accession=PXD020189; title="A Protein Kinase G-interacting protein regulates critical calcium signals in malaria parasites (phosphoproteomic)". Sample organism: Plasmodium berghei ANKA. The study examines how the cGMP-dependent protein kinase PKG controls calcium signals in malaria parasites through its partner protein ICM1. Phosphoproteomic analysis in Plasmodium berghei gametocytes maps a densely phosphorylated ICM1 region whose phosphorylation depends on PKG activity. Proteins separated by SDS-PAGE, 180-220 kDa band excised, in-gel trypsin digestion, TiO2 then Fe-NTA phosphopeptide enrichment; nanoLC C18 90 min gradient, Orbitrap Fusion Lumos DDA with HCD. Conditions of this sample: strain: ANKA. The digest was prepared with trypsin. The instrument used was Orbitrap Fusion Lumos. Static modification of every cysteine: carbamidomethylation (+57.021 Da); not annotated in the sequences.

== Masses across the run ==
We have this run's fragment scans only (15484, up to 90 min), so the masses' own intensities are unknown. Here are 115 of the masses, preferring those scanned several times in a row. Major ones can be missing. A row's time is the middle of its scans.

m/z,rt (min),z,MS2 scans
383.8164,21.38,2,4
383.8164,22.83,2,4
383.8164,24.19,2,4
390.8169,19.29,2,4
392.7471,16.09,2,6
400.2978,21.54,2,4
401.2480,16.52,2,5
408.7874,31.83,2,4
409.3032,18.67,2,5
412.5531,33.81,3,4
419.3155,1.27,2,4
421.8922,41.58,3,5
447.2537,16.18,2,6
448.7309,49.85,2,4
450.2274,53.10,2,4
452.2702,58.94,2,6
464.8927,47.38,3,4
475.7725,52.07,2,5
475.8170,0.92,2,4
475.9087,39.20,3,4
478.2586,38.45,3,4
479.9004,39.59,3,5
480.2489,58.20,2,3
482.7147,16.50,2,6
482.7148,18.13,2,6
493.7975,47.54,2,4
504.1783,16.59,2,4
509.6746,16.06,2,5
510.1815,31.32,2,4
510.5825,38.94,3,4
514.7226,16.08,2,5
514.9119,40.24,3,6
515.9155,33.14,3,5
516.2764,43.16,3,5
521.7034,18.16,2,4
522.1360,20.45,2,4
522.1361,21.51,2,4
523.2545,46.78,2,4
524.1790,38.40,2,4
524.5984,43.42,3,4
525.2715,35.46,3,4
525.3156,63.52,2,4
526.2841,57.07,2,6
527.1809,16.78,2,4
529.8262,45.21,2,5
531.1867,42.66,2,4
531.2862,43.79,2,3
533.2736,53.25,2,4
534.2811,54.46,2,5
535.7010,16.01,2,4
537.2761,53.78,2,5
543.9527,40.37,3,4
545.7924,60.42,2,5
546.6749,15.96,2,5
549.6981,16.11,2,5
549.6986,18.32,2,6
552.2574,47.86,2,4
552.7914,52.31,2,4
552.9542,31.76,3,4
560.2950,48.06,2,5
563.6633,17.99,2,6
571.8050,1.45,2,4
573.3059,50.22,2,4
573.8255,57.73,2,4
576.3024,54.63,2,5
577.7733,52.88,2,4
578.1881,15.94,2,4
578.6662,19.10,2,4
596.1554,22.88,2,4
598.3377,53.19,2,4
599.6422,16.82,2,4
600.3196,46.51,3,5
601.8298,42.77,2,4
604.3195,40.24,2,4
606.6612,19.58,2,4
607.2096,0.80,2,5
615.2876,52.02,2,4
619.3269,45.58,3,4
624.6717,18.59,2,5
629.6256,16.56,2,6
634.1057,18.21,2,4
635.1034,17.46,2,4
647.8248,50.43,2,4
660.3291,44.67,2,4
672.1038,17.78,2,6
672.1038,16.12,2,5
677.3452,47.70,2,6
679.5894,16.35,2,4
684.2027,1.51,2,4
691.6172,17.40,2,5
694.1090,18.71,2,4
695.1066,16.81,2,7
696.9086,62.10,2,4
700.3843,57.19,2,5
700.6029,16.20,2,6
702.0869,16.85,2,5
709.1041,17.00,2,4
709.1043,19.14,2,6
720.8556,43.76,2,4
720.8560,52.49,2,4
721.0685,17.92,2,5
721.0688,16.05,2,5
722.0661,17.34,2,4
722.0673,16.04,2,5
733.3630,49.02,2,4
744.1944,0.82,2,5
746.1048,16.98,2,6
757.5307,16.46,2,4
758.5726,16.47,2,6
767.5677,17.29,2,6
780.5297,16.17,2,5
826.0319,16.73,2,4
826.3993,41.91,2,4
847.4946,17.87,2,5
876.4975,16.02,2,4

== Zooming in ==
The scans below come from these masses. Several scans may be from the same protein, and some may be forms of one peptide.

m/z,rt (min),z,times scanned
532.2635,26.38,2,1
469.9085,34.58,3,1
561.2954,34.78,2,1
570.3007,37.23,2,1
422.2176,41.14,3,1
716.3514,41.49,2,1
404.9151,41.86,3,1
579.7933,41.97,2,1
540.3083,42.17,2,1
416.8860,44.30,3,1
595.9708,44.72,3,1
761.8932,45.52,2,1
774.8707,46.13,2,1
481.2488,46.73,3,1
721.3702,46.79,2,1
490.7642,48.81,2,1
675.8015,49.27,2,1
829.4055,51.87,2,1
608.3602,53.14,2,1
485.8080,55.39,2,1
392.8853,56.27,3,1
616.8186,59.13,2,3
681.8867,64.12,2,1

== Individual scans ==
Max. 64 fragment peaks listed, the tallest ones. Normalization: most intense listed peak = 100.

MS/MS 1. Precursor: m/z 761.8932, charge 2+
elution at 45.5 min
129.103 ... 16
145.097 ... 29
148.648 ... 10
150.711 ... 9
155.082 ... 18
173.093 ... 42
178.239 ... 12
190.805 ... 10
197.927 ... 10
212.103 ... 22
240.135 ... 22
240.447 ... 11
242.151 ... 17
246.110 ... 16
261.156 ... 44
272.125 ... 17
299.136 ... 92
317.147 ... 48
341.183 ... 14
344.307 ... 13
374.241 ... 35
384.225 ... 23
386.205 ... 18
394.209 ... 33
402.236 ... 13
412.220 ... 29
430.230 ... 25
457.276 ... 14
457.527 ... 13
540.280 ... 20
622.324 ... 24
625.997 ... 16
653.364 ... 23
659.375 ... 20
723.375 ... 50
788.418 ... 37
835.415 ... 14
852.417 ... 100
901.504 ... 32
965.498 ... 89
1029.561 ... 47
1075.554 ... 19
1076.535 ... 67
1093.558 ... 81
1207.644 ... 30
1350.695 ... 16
Assigned peaks: 261.156 [y2], 374.241 [y3], 622.324 [y5], 723.375 [y6], 852.417 [y7], 965.498 [y8], 1093.558 [y9], 1350.695 [y12], 173.093 [b2], 317.147 [b4], 430.230 [b5], 129.103 [y1-H2O], 457.276 [y4-CH4SO], 659.375 [y6-CH4SO], 788.418 [y7-CH4SO], 901.504 [y8-CH4SO], 1029.561 [y9-CH4SO], 1075.554 [y9-H2O], 1076.535 [y9-NH3], 155.082 [b2-H2O], 212.103 [b3-H2O], 299.136 [b4-H2O], 412.220 [b5-H2O], 540.280 [b6-H2O], 653.364 [b7-H2O], 145.097 [a2], 402.236 [a5], 242.151 [int(IQ)], 246.110 [int(TGS)], 386.205 [int(GSIQ)]
Best match: ATGSIQIETTM[+15.9949]INK
Chance of being right: 99%

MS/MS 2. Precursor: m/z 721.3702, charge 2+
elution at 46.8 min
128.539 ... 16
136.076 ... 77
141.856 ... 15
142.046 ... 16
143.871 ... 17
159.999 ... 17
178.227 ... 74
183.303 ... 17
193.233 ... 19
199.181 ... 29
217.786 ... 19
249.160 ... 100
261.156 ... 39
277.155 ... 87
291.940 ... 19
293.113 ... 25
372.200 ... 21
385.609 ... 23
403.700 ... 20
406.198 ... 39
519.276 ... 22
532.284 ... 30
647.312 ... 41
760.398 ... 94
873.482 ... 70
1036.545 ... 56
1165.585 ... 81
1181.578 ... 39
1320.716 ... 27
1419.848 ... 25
Assigned peaks: 261.156 [y2], 532.284 [y4], 647.312 [y5], 760.398 [y6], 873.482 [y7], 1036.545 [y8], 1165.585 [y9], 277.155 [b2], 406.198 [b3], 1181.578 [b9], 249.160 [a2], 293.113 [int(YE)], 136.076 [Y immonium]
Best match: LYEYIIDRDNK
Chance of being right: 99%

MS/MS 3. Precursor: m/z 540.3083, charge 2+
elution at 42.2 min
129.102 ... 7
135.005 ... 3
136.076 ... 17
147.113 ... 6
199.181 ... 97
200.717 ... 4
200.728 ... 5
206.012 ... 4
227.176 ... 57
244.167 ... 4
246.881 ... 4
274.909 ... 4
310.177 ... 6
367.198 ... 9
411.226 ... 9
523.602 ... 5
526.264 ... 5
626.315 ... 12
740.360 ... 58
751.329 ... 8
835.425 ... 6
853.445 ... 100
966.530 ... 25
Assigned peaks: 147.113 [y1], 310.177 [y2], 411.226 [y3], 626.315 [y5], 740.360 [y6], 853.445 [y7], 966.530 [y8], 227.176 [b2], 129.102 [y1-H2O], 199.181 [a2], 136.076 [Y immonium]
Best match: ILINSQTYK
Chance of being right: 99%

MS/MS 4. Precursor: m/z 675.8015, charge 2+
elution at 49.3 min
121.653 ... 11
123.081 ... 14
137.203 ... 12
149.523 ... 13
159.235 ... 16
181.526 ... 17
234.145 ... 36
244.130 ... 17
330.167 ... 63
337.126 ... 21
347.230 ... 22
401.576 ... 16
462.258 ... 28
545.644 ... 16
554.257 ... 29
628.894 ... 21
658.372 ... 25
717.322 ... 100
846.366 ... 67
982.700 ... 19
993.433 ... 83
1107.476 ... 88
Assigned peaks: 554.257 [y4], 717.322 [y5], 846.366 [y6], 993.433 [y7], 1107.476 [y8], 244.130 [b3]
Best match: SGVNFEYTYDR
Chance of being right: 99%

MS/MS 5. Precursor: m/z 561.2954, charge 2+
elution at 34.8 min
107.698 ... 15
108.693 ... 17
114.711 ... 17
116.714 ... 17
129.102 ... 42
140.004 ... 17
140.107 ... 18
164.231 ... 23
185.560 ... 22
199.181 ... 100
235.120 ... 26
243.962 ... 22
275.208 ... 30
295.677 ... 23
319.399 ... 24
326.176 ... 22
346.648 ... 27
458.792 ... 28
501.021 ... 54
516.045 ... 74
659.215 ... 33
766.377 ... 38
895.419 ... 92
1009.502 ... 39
Assigned peaks: 275.208 [y2], 766.377 [y6], 895.419 [y7], 129.102 [y1-H2O], 199.181 [a2]
Best match: LLENDDFKK
Chance of being right: 90%

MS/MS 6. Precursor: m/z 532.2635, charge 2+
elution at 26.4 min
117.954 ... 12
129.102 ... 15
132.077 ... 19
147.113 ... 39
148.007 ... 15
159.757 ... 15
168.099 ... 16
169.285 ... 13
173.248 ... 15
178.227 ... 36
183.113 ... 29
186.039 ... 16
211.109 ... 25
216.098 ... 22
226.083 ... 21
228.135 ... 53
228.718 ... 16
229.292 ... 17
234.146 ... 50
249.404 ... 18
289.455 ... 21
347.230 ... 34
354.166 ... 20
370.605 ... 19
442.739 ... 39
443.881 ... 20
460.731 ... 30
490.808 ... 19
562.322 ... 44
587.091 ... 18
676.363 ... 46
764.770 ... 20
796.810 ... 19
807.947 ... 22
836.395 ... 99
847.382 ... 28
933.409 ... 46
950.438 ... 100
Assigned peaks: 147.113 [y1], 234.146 [y2], 347.230 [y3], 562.322 [y5], 676.363 [y6], 836.395 [y7], 950.438 [y8], 228.135 [b2], 129.102 [y1-H2O], 933.409 [y8-NH3], 211.109 [b2-NH3], 216.098 [int(NT)]
Best match: INCNTNLSK
Chance of being right: 99%

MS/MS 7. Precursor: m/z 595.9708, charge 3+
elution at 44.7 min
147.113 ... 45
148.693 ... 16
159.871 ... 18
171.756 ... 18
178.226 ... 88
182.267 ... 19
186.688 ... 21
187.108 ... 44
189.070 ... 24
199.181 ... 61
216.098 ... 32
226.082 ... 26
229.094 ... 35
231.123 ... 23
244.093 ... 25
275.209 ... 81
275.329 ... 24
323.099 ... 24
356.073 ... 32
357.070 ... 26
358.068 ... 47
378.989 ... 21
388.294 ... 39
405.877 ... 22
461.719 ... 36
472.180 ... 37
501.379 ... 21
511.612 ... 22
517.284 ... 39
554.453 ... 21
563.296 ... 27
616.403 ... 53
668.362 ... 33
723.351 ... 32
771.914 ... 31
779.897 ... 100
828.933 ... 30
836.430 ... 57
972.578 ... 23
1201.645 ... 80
Assigned peaks: 147.113 [y1], 275.209 [y2], 388.294 [y3], 501.379 [y4], 616.403 [y5], 972.578 [y8], 1201.645 [y10], 771.914 [y13++], 836.430 [y14++], 244.093 [b2], 472.180 [b4], 226.082 [b2-H2O], 216.098 [a2]
Best match: NENNINDENIDIIKK
Chance of being right: 99%

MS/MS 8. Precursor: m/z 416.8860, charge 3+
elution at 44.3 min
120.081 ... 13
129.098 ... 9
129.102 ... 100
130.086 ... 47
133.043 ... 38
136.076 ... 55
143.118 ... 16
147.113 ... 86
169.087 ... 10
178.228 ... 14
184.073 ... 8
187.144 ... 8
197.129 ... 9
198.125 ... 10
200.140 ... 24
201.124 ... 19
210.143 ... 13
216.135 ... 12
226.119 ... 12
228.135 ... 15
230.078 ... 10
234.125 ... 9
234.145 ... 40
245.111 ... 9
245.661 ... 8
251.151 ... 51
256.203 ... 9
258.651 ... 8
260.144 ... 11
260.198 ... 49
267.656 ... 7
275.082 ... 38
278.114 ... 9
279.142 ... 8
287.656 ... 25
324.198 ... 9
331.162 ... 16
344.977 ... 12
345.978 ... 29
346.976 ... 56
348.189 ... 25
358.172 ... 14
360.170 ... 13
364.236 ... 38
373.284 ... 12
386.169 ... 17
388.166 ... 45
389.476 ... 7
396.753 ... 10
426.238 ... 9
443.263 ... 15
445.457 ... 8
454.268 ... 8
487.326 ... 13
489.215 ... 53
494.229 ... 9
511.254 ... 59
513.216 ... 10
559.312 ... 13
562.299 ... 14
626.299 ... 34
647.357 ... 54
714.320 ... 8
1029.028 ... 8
Assigned peaks: 147.113 [y1], 260.198 [y2], 373.284 [y3], 187.144 [y3++], 487.326 [y4], 647.357 [y5], 559.312 [y9++], 260.144 [b2], 489.215 [b4], 245.111 [b4++], 129.102 [y1-H2O], 130.086 [y1-NH3], 358.172 [int(KND)], 388.166 [int(ICN)], 133.043 [C(cam) immonium]
Best match: MKNDICNIIK
Chance of being right: 99%
Further peaks fit a co-eluting peptide: LHLM[+15.9949]DIYNSK, 3+, precursor 417.21. Ions: 234.145 [y2], 251.151 [b2], 348.189 [y3], 364.236 [b3], 511.254 [y4], 626.299 [b5]

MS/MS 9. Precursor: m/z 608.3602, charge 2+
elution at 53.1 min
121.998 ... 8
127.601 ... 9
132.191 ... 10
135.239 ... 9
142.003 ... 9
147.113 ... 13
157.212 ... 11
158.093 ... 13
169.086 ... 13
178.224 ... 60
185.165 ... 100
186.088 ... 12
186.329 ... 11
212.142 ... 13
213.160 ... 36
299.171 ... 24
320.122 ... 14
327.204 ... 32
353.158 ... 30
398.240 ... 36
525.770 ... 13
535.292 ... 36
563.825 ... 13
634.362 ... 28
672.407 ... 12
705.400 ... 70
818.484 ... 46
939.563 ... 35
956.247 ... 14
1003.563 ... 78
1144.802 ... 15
Assigned peaks: 147.113 [y1], 535.292 [y4], 634.362 [y5], 705.400 [y6], 818.484 [y7], 1003.563 [y9], 213.160 [b2], 327.204 [b3], 398.240 [b4], 939.563 [y9-CH4SO], 185.165 [a2], 158.093 [int(NA-CO)], 186.088 [int(NA)], 299.171 [int(INA)]
Best match: VINALAVM[+15.9949]QIK
Chance of being right: 99%

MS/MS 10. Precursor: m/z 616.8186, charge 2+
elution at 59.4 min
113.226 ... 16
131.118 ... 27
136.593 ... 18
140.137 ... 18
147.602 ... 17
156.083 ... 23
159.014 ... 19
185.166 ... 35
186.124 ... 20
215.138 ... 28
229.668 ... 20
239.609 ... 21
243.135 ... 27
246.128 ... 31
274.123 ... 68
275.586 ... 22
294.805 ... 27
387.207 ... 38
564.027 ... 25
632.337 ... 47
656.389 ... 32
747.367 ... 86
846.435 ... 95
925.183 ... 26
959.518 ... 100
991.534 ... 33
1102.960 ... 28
Assigned peaks: 632.337 [y6], 747.367 [y7], 846.435 [y8], 959.518 [y9], 274.123 [b2], 387.207 [b3], 246.128 [a2]
Best match: LCLVDLAGSER
Chance of being right: 90%

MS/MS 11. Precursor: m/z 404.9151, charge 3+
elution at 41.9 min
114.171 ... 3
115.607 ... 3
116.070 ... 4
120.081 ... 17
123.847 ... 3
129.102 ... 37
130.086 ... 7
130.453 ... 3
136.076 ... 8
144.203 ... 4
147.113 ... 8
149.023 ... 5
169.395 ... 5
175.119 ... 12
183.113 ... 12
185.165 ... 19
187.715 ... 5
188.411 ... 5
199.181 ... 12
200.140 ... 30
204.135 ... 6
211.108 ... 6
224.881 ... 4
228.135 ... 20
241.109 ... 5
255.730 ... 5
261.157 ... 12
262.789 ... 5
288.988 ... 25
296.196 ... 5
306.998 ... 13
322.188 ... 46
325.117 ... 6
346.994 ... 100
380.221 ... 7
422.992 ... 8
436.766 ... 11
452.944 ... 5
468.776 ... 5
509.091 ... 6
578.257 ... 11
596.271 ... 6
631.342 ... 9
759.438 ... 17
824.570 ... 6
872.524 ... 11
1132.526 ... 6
Assigned peaks: 147.113 [y1], 261.157 [y2], 631.342 [y5], 759.438 [y6], 380.221 [y6++], 872.524 [y7], 436.766 [y7++], 228.135 [b2], 129.102 [y1-H2O], 130.086 [y1-NH3], 211.108 [b2-NH3], 200.140 [a2]
Best match: INIIKEQLNK
Chance of being right: 99%

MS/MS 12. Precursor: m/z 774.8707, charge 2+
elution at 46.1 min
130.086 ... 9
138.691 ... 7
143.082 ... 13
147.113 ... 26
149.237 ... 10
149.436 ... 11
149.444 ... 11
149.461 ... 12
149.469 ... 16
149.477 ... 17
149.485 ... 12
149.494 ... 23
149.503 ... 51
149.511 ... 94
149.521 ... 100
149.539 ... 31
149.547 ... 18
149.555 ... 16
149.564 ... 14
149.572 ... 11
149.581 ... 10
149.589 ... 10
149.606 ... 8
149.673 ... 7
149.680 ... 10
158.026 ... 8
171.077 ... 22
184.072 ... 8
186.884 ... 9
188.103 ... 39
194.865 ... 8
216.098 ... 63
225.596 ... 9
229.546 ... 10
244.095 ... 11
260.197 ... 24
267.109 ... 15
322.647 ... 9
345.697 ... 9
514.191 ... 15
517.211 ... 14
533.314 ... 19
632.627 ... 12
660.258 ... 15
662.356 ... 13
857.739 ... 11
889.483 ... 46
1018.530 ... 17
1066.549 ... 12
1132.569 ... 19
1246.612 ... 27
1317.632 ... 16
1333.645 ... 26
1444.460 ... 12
Assigned peaks: 147.113 [y1], 260.197 [y2], 533.314 [y4], 662.356 [y5], 889.483 [y7], 1018.530 [y8], 1132.569 [y9], 1246.612 [y10], 1333.645 [y11], 216.098 [b2], 660.258 [b6], 130.086 [y1-NH3], 514.191 [b5-NH3], 188.103 [a2], 517.211 [int(INEC)]
Best match: NTSNNEINECILK
Chance of being right: 99%

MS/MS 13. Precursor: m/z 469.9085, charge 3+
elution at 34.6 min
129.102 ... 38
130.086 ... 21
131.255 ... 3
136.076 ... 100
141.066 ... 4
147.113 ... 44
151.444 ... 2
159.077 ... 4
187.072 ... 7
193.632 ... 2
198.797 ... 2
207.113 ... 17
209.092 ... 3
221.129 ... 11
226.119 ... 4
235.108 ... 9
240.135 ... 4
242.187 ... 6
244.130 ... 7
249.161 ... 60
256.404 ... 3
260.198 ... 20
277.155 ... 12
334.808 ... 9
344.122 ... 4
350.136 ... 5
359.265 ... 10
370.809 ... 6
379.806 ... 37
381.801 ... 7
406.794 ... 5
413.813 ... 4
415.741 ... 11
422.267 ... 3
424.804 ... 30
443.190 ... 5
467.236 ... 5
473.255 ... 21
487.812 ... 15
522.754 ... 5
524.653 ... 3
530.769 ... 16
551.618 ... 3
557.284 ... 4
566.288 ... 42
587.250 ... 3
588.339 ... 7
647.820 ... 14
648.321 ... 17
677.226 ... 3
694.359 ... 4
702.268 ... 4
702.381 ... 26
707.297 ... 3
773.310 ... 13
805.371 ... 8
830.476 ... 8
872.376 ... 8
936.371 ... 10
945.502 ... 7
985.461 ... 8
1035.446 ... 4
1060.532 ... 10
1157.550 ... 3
Assigned peaks: 147.113 [y1], 260.198 [y2], 359.265 [y3], 588.339 [y5], 702.381 [y6], 830.476 [y7], 415.741 [y7++], 945.502 [y8], 473.255 [y8++], 1060.532 [y9], 530.769 [y9++], 566.288 [y10++], 647.820 [y11++], 277.155 [b2], 129.102 [y1-H2O], 130.086 [y1-NH3], 242.187 [y2-H2O], 557.284 [y10-H2O++], 249.161 [a2], 159.077 [int(AD-CO)], 187.072 [int(AD)], 207.113 [int(YA-CO)], 235.108 [int(YA)], 244.130 [int(DK)], 344.122 [int(NND)], 350.136 [int(YAD)], 443.190 [int(NNDV)], 136.076 [Y immonium], 648.321 [y11++ iso1]
Best match: LYADDKNNDVIK
Chance of being right: 99%

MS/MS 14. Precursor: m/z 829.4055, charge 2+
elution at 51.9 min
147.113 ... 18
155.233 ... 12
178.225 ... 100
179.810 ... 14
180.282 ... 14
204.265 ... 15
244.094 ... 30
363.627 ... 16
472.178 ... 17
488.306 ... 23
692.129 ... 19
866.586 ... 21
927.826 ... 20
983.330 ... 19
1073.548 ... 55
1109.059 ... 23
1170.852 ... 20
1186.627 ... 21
Relative to scan 7, the neutral mass is about 128.09 Da lighter. The peaks in common include scan 7's b2, b4 and y1. Moved by the same mass: that scan's y5 to 488.306 (y4 here), y10 to 1073.548 (y9 here).
Assigned peaks: 147.113 [y1], 488.306 [y4], 1073.548 [y9], 1186.627 [y10], 244.094 [b2], 472.178 [b4]
Best match: NENNINDENIDIIK
Chance of being right: 90%

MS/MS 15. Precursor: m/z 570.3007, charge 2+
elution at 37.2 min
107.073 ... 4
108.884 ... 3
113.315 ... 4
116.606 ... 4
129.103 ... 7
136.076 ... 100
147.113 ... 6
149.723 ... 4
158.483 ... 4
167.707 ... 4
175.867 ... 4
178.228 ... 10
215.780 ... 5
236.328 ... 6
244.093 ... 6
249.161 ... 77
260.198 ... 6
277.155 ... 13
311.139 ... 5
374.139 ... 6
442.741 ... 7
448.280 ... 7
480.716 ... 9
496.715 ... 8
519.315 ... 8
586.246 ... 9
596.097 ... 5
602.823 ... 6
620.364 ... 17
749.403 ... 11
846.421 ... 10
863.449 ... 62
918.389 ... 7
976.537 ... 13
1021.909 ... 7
Assigned peaks: 147.113 [y1], 260.198 [y2], 448.280 [y4], 519.315 [y5], 620.364 [y6], 749.403 [y7], 863.449 [y8], 976.537 [y9], 277.155 [b2], 129.103 [y1-H2O], 846.421 [y8-NH3], 249.161 [a2], 244.093 [int(NE)], 136.076 [Y immonium]
Best match: YLNETASTIK
Chance of being right: 99%

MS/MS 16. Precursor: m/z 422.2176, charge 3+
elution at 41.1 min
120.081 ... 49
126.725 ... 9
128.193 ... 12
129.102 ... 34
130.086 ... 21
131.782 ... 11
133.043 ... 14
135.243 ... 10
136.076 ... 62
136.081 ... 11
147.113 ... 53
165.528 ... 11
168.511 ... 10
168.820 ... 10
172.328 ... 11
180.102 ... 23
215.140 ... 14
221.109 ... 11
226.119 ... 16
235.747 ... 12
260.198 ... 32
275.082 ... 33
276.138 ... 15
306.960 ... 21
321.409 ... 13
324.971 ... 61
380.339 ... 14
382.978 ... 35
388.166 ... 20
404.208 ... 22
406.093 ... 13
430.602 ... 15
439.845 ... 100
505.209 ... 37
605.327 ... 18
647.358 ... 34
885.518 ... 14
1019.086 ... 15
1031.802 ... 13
Against scan 8, the neutral mass is about 15.99 Da heavier. The peaks in common include scan 8's y1, y2 and y5. Moved by the same mass: that scan's b2 to 276.138, b4 to 505.209.
Assigned peaks: 147.113 [y1], 260.198 [y2], 647.358 [y5], 276.138 [b2], 505.209 [b4], 129.102 [y1-H2O], 130.086 [y1-NH3], 388.166 [int(ICN)], 133.043 [C(cam) immonium]
Best match: M[+15.9949]KNDICNIIK
Chance of being right: 99%

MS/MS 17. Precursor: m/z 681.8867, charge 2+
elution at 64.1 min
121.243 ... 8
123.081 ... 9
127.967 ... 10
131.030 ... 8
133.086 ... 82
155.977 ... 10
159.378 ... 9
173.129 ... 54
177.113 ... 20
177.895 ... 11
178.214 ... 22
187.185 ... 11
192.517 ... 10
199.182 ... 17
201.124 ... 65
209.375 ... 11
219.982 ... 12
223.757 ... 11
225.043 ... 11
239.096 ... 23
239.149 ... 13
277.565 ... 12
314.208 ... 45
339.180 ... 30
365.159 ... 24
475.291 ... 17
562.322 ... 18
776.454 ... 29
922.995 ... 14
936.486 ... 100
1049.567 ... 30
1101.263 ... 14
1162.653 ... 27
Assigned peaks: 475.291 [y4], 562.322 [y5], 776.454 [y7], 936.486 [y8], 1049.567 [y9], 1162.653 [y10], 201.124 [b2], 314.208 [b3], 173.129 [a2]
Best match: SILICTISSQLK
Chance of being right: 99%

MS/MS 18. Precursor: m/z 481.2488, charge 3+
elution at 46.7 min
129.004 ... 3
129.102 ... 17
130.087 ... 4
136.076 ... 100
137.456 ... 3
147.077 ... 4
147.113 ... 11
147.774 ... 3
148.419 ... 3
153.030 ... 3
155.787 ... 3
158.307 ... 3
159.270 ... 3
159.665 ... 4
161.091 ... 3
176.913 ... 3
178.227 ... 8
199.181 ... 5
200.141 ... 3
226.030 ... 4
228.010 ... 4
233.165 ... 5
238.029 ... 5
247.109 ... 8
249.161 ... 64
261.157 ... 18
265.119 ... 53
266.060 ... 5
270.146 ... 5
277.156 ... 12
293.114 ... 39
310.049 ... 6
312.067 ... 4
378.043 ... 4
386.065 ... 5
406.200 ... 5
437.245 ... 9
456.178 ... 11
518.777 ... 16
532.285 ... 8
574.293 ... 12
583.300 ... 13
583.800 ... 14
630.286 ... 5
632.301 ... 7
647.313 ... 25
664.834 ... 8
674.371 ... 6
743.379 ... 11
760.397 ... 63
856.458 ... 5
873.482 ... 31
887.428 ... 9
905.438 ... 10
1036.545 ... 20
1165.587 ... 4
Same neutral mass as scan 2, in a different charge state and at about the same time. The peaks in common include that scan's b3, y2, y4, y5, y6, y7, y8 and y9.
Assigned peaks: 147.113 [y1], 261.157 [y2], 532.285 [y4], 647.313 [y5], 760.397 [y6], 873.482 [y7], 437.245 [y7++], 1036.545 [y8], 518.777 [y8++], 1165.587 [y9], 583.300 [y9++], 664.834 [y10++], 277.156 [b2], 406.200 [b3], 129.102 [y1-H2O], 130.087 [y1-NH3], 630.286 [y5-NH3], 856.458 [y7-NH3], 574.293 [y9-H2O++], 249.161 [a2], 265.119 [int(YE-CO)], 293.114 [int(YE)], 456.178 [int(YEY)], 136.076 [Y immonium], 583.800 [y9++ iso1]
Best match: LYEYIIDRDNK
Chance of being right: 99%

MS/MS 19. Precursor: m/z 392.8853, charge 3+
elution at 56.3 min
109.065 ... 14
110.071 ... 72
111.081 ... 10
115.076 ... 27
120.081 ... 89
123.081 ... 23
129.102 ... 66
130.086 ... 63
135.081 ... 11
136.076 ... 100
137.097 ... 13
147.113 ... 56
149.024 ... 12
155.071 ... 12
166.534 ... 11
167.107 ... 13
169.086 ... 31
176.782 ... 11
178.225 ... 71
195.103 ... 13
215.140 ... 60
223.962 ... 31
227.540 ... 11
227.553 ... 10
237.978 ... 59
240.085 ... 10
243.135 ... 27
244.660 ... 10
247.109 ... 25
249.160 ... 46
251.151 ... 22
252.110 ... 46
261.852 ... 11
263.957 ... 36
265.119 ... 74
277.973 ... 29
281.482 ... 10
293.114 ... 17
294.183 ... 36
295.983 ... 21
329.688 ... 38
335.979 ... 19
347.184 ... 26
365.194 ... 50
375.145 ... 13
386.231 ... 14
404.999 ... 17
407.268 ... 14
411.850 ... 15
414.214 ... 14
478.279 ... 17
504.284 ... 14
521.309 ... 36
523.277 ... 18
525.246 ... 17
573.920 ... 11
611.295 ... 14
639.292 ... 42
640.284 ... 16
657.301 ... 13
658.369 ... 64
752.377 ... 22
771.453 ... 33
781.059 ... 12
Assigned peaks: 147.113 [y1], 294.183 [y2], 407.268 [y3], 521.309 [y4], 658.369 [y5], 329.688 [y5++], 771.453 [y6], 386.231 [y6++], 243.135 [b2], 129.102 [y1-H2O], 130.086 [y1-NH3], 504.284 [y4-NH3], 523.277 [y8-H2O++], 752.377 [b6-H2O], 215.140 [a2], 251.151 [int(LH)], 252.110 [int(HN)], 265.119 [int(EY-CO)], 293.114 [int(EY)], 365.194 [int(LHN)], 414.214 [int(YLH)], 478.279 [int(LHNL)], 110.071 [H immonium], 120.081 [F immonium], 136.076 [Y immonium]
Best match: LEYLHNLFK
Chance of being right: 99%

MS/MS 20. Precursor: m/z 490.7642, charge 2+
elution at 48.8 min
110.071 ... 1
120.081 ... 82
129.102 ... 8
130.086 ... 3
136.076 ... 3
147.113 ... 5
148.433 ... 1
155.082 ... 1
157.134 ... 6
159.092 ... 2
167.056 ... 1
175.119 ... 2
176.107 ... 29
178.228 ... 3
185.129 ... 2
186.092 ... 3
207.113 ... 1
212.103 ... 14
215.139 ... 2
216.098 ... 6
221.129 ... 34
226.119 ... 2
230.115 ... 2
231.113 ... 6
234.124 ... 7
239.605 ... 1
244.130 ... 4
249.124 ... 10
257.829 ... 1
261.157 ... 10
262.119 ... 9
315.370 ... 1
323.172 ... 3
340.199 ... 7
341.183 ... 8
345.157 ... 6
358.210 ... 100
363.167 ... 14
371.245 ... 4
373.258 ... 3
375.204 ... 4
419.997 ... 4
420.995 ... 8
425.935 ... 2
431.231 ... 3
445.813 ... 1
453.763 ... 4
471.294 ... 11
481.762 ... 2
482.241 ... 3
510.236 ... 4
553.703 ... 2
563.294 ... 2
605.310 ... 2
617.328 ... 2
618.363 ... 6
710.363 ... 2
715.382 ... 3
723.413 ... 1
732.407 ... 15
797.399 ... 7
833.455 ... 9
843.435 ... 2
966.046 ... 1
Assigned peaks: 147.113 [y1], 261.157 [y2], 358.210 [y3], 471.294 [y4], 618.363 [y5], 732.407 [y6], 833.455 [y7], 249.124 [b2], 363.167 [b3], 510.236 [b4], 129.102 [y1-H2O], 130.086 [y1-NH3], 244.130 [y2-NH3], 340.199 [y3-H2O], 341.183 [y3-NH3], 715.382 [y6-NH3], 231.113 [b2-H2O], 345.157 [b3-H2O], 605.310 [b5-H2O], 221.129 [a2], 482.241 [a4], 481.762 [parent-H2O++], 212.103 [int(PN)], 216.098 [int(TN)], 234.124 [int(NF-CO)], 262.119 [int(NF)], 375.204 [int(NFI)], 120.081 [F immonium]
Best match: FTNFIPNK
Chance of being right: 99%

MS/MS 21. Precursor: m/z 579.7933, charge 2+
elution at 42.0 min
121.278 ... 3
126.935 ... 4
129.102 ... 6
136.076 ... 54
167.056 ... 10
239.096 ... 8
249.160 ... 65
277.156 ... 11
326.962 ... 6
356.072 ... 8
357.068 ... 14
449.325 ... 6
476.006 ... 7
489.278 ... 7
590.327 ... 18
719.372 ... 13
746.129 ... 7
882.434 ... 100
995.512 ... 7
Assigned peaks: 489.278 [y4], 590.327 [y5], 719.372 [y6], 882.434 [y7], 995.512 [y8], 277.156 [b2], 249.160 [a2], 136.076 [Y immonium]
Best match: YIYETNSIR
Chance of being right: 99%

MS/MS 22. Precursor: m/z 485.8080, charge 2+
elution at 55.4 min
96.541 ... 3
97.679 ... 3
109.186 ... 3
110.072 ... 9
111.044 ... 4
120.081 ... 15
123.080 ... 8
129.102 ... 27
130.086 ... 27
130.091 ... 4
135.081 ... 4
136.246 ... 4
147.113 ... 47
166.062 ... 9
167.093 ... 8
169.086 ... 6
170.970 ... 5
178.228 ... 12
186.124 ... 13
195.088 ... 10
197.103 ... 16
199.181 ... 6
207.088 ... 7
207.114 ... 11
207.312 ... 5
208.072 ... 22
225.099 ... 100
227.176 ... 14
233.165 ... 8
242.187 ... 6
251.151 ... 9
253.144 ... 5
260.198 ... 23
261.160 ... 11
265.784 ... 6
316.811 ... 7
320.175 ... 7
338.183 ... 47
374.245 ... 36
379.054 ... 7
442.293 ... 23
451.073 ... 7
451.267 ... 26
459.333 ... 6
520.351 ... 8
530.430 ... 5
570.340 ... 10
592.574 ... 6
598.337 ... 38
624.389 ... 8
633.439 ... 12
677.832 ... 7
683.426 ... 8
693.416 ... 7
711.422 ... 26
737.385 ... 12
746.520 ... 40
Assigned peaks: 147.113 [y1], 260.198 [y2], 520.351 [y4], 633.439 [y5], 746.520 [y6], 442.293 [y7++], 225.099 [b2], 338.183 [b3], 451.267 [b4], 598.337 [b5], 711.422 [b6], 129.102 [y1-H2O], 130.086 [y1-NH3], 242.187 [y2-H2O], 207.088 [b2-H2O], 320.175 [b3-H2O], 693.416 [b6-H2O], 197.103 [a2], 570.340 [a5], 683.426 [a6], 199.181 [int(LI-CO)], 227.176 [int(LI)], 233.165 [int(IF-CO)], 251.151 [int(HL)], 261.160 [int(IF)], 374.245 [int(LIF)], 110.072 [H immonium], 120.081 [F immonium]
Best match: SHLIFIIK
Chance of being right: 99%

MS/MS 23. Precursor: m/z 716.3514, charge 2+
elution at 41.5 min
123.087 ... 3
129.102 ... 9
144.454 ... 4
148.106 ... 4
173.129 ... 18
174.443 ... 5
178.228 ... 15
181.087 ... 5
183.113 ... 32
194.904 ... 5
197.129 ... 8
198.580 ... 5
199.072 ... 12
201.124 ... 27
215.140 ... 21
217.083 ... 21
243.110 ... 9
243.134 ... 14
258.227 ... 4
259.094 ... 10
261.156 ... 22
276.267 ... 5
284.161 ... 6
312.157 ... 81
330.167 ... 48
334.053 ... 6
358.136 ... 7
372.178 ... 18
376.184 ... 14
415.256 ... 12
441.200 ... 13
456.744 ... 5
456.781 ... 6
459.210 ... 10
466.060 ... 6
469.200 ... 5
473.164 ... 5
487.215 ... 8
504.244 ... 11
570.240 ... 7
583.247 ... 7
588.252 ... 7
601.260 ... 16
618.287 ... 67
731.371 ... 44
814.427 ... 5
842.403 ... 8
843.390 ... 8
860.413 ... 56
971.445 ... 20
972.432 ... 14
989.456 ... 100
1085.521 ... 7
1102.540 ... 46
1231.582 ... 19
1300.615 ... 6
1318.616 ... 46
Assigned peaks: 261.156 [y2], 376.184 [y3], 504.244 [y4], 618.287 [y5], 731.371 [y6], 860.413 [y7], 989.456 [y8], 1102.540 [y9], 1231.582 [y10], 1318.616 [y11], 201.124 [b2], 330.167 [b3], 814.427 [b7], 129.102 [y1-H2O], 487.215 [y4-NH3], 601.260 [y5-NH3], 842.403 [y7-H2O], 843.390 [y7-NH3], 971.445 [y8-H2O], 972.432 [y8-NH3], 1085.521 [y9-NH3], 1300.615 [y11-H2O], 183.113 [b2-H2O], 312.157 [b3-H2O], 173.129 [a2], 199.072 [int(SE-H2O)], 215.140 [int(EI-CO)], 217.083 [int(SE)], 243.110 [int(NQ)], 243.134 [int(EI)], 259.094 [int(EE)], 358.136 [int(NQD)], 372.178 [int(EIE)], 459.210 [int(SEIE)]
Best match: ISEIEEINQDNK
Chance of being right: 99%

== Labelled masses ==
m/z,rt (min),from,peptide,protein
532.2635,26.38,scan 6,INCNTNLSK,"Kinesin, putative (A0A509AVN2)"
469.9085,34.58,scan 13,LYADDKNNDVIK,"Kinesin, putative (A0A509AVN2)"
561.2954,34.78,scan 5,LLENDDFKK,"Kinesin, putative (A0A509AVN2)"
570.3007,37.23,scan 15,YLNETASTIK,"Kinesin, putative (A0A509AVN2)"
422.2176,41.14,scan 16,M[+15.9949]KNDICNIIK,"Kinesin, putative (A0A509AVN2)"
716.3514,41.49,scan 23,ISEIEEINQDNK,"Kinesin, putative (A0A509AVN2)"
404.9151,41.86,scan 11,INIIKEQLNK,"Kinesin, putative (A0A509AVN2)"
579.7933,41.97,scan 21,YIYETNSIR,"Kinesin, putative (A0A509AVN2)"
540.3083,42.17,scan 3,ILINSQTYK,"Kinesin, putative (A0A509AVN2)"
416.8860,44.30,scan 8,MKNDICNIIK,"Kinesin, putative (A0A509AVN2)"
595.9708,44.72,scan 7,NENNINDENIDIIKK,"Kinesin, putative (A0A509AVN2)"
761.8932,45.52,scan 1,ATGSIQIETTM[+15.9949]INK,"Kinesin, putative (A0A509AVN2)"
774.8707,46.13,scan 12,NTSNNEINECILK,"Kinesin, putative (A0A509AVN2)"
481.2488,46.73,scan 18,LYEYIIDRDNK,"Kinesin, putative (A0A509AVN2)"
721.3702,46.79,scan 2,LYEYIIDRDNK,"Kinesin, putative (A0A509AVN2)"
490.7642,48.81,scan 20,FTNFIPNK,"Kinesin, putative (A0A509AVN2)"
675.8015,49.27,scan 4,SGVNFEYTYDR,"Kinesin, putative (A0A509AVN2)"
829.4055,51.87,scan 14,NENNINDENIDIIK,"Kinesin, putative (A0A509AVN2)"
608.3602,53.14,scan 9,VINALAVM[+15.9949]QIK,"Kinesin, putative (A0A509AVN2)"
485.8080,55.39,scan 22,SHLIFIIK,"Kinesin, putative (A0A509AVN2)"
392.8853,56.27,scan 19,LEYLHNLFK,"Kinesin, putative (A0A509AVN2)"
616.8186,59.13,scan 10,LCLVDLAGSER,"Kinesin, putative (A0A509AVN2)"
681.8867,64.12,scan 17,SILICTISSQLK,"Kinesin, putative (A0A509AVN2)"

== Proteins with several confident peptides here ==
- Scans 1, 2, 3, 4, 5, 6, 7, 8, 9, 10, 11, 12, 13, 14, 15, 16, 17, 18, 19, 20, 21, 22 and 23: 21 peptides of Kinesin, putative (PBANKA_1458800, A0A509AVN2). These scans cover residues 95-109, 126-136, 185-205, 357-364, 368-376, 380-390, 396-409, 417-427, 512-533, 630-652, 668-675, 709-717, 740-749, 854-865, 1032-1040 and 1158-1177 of its 1414 residues.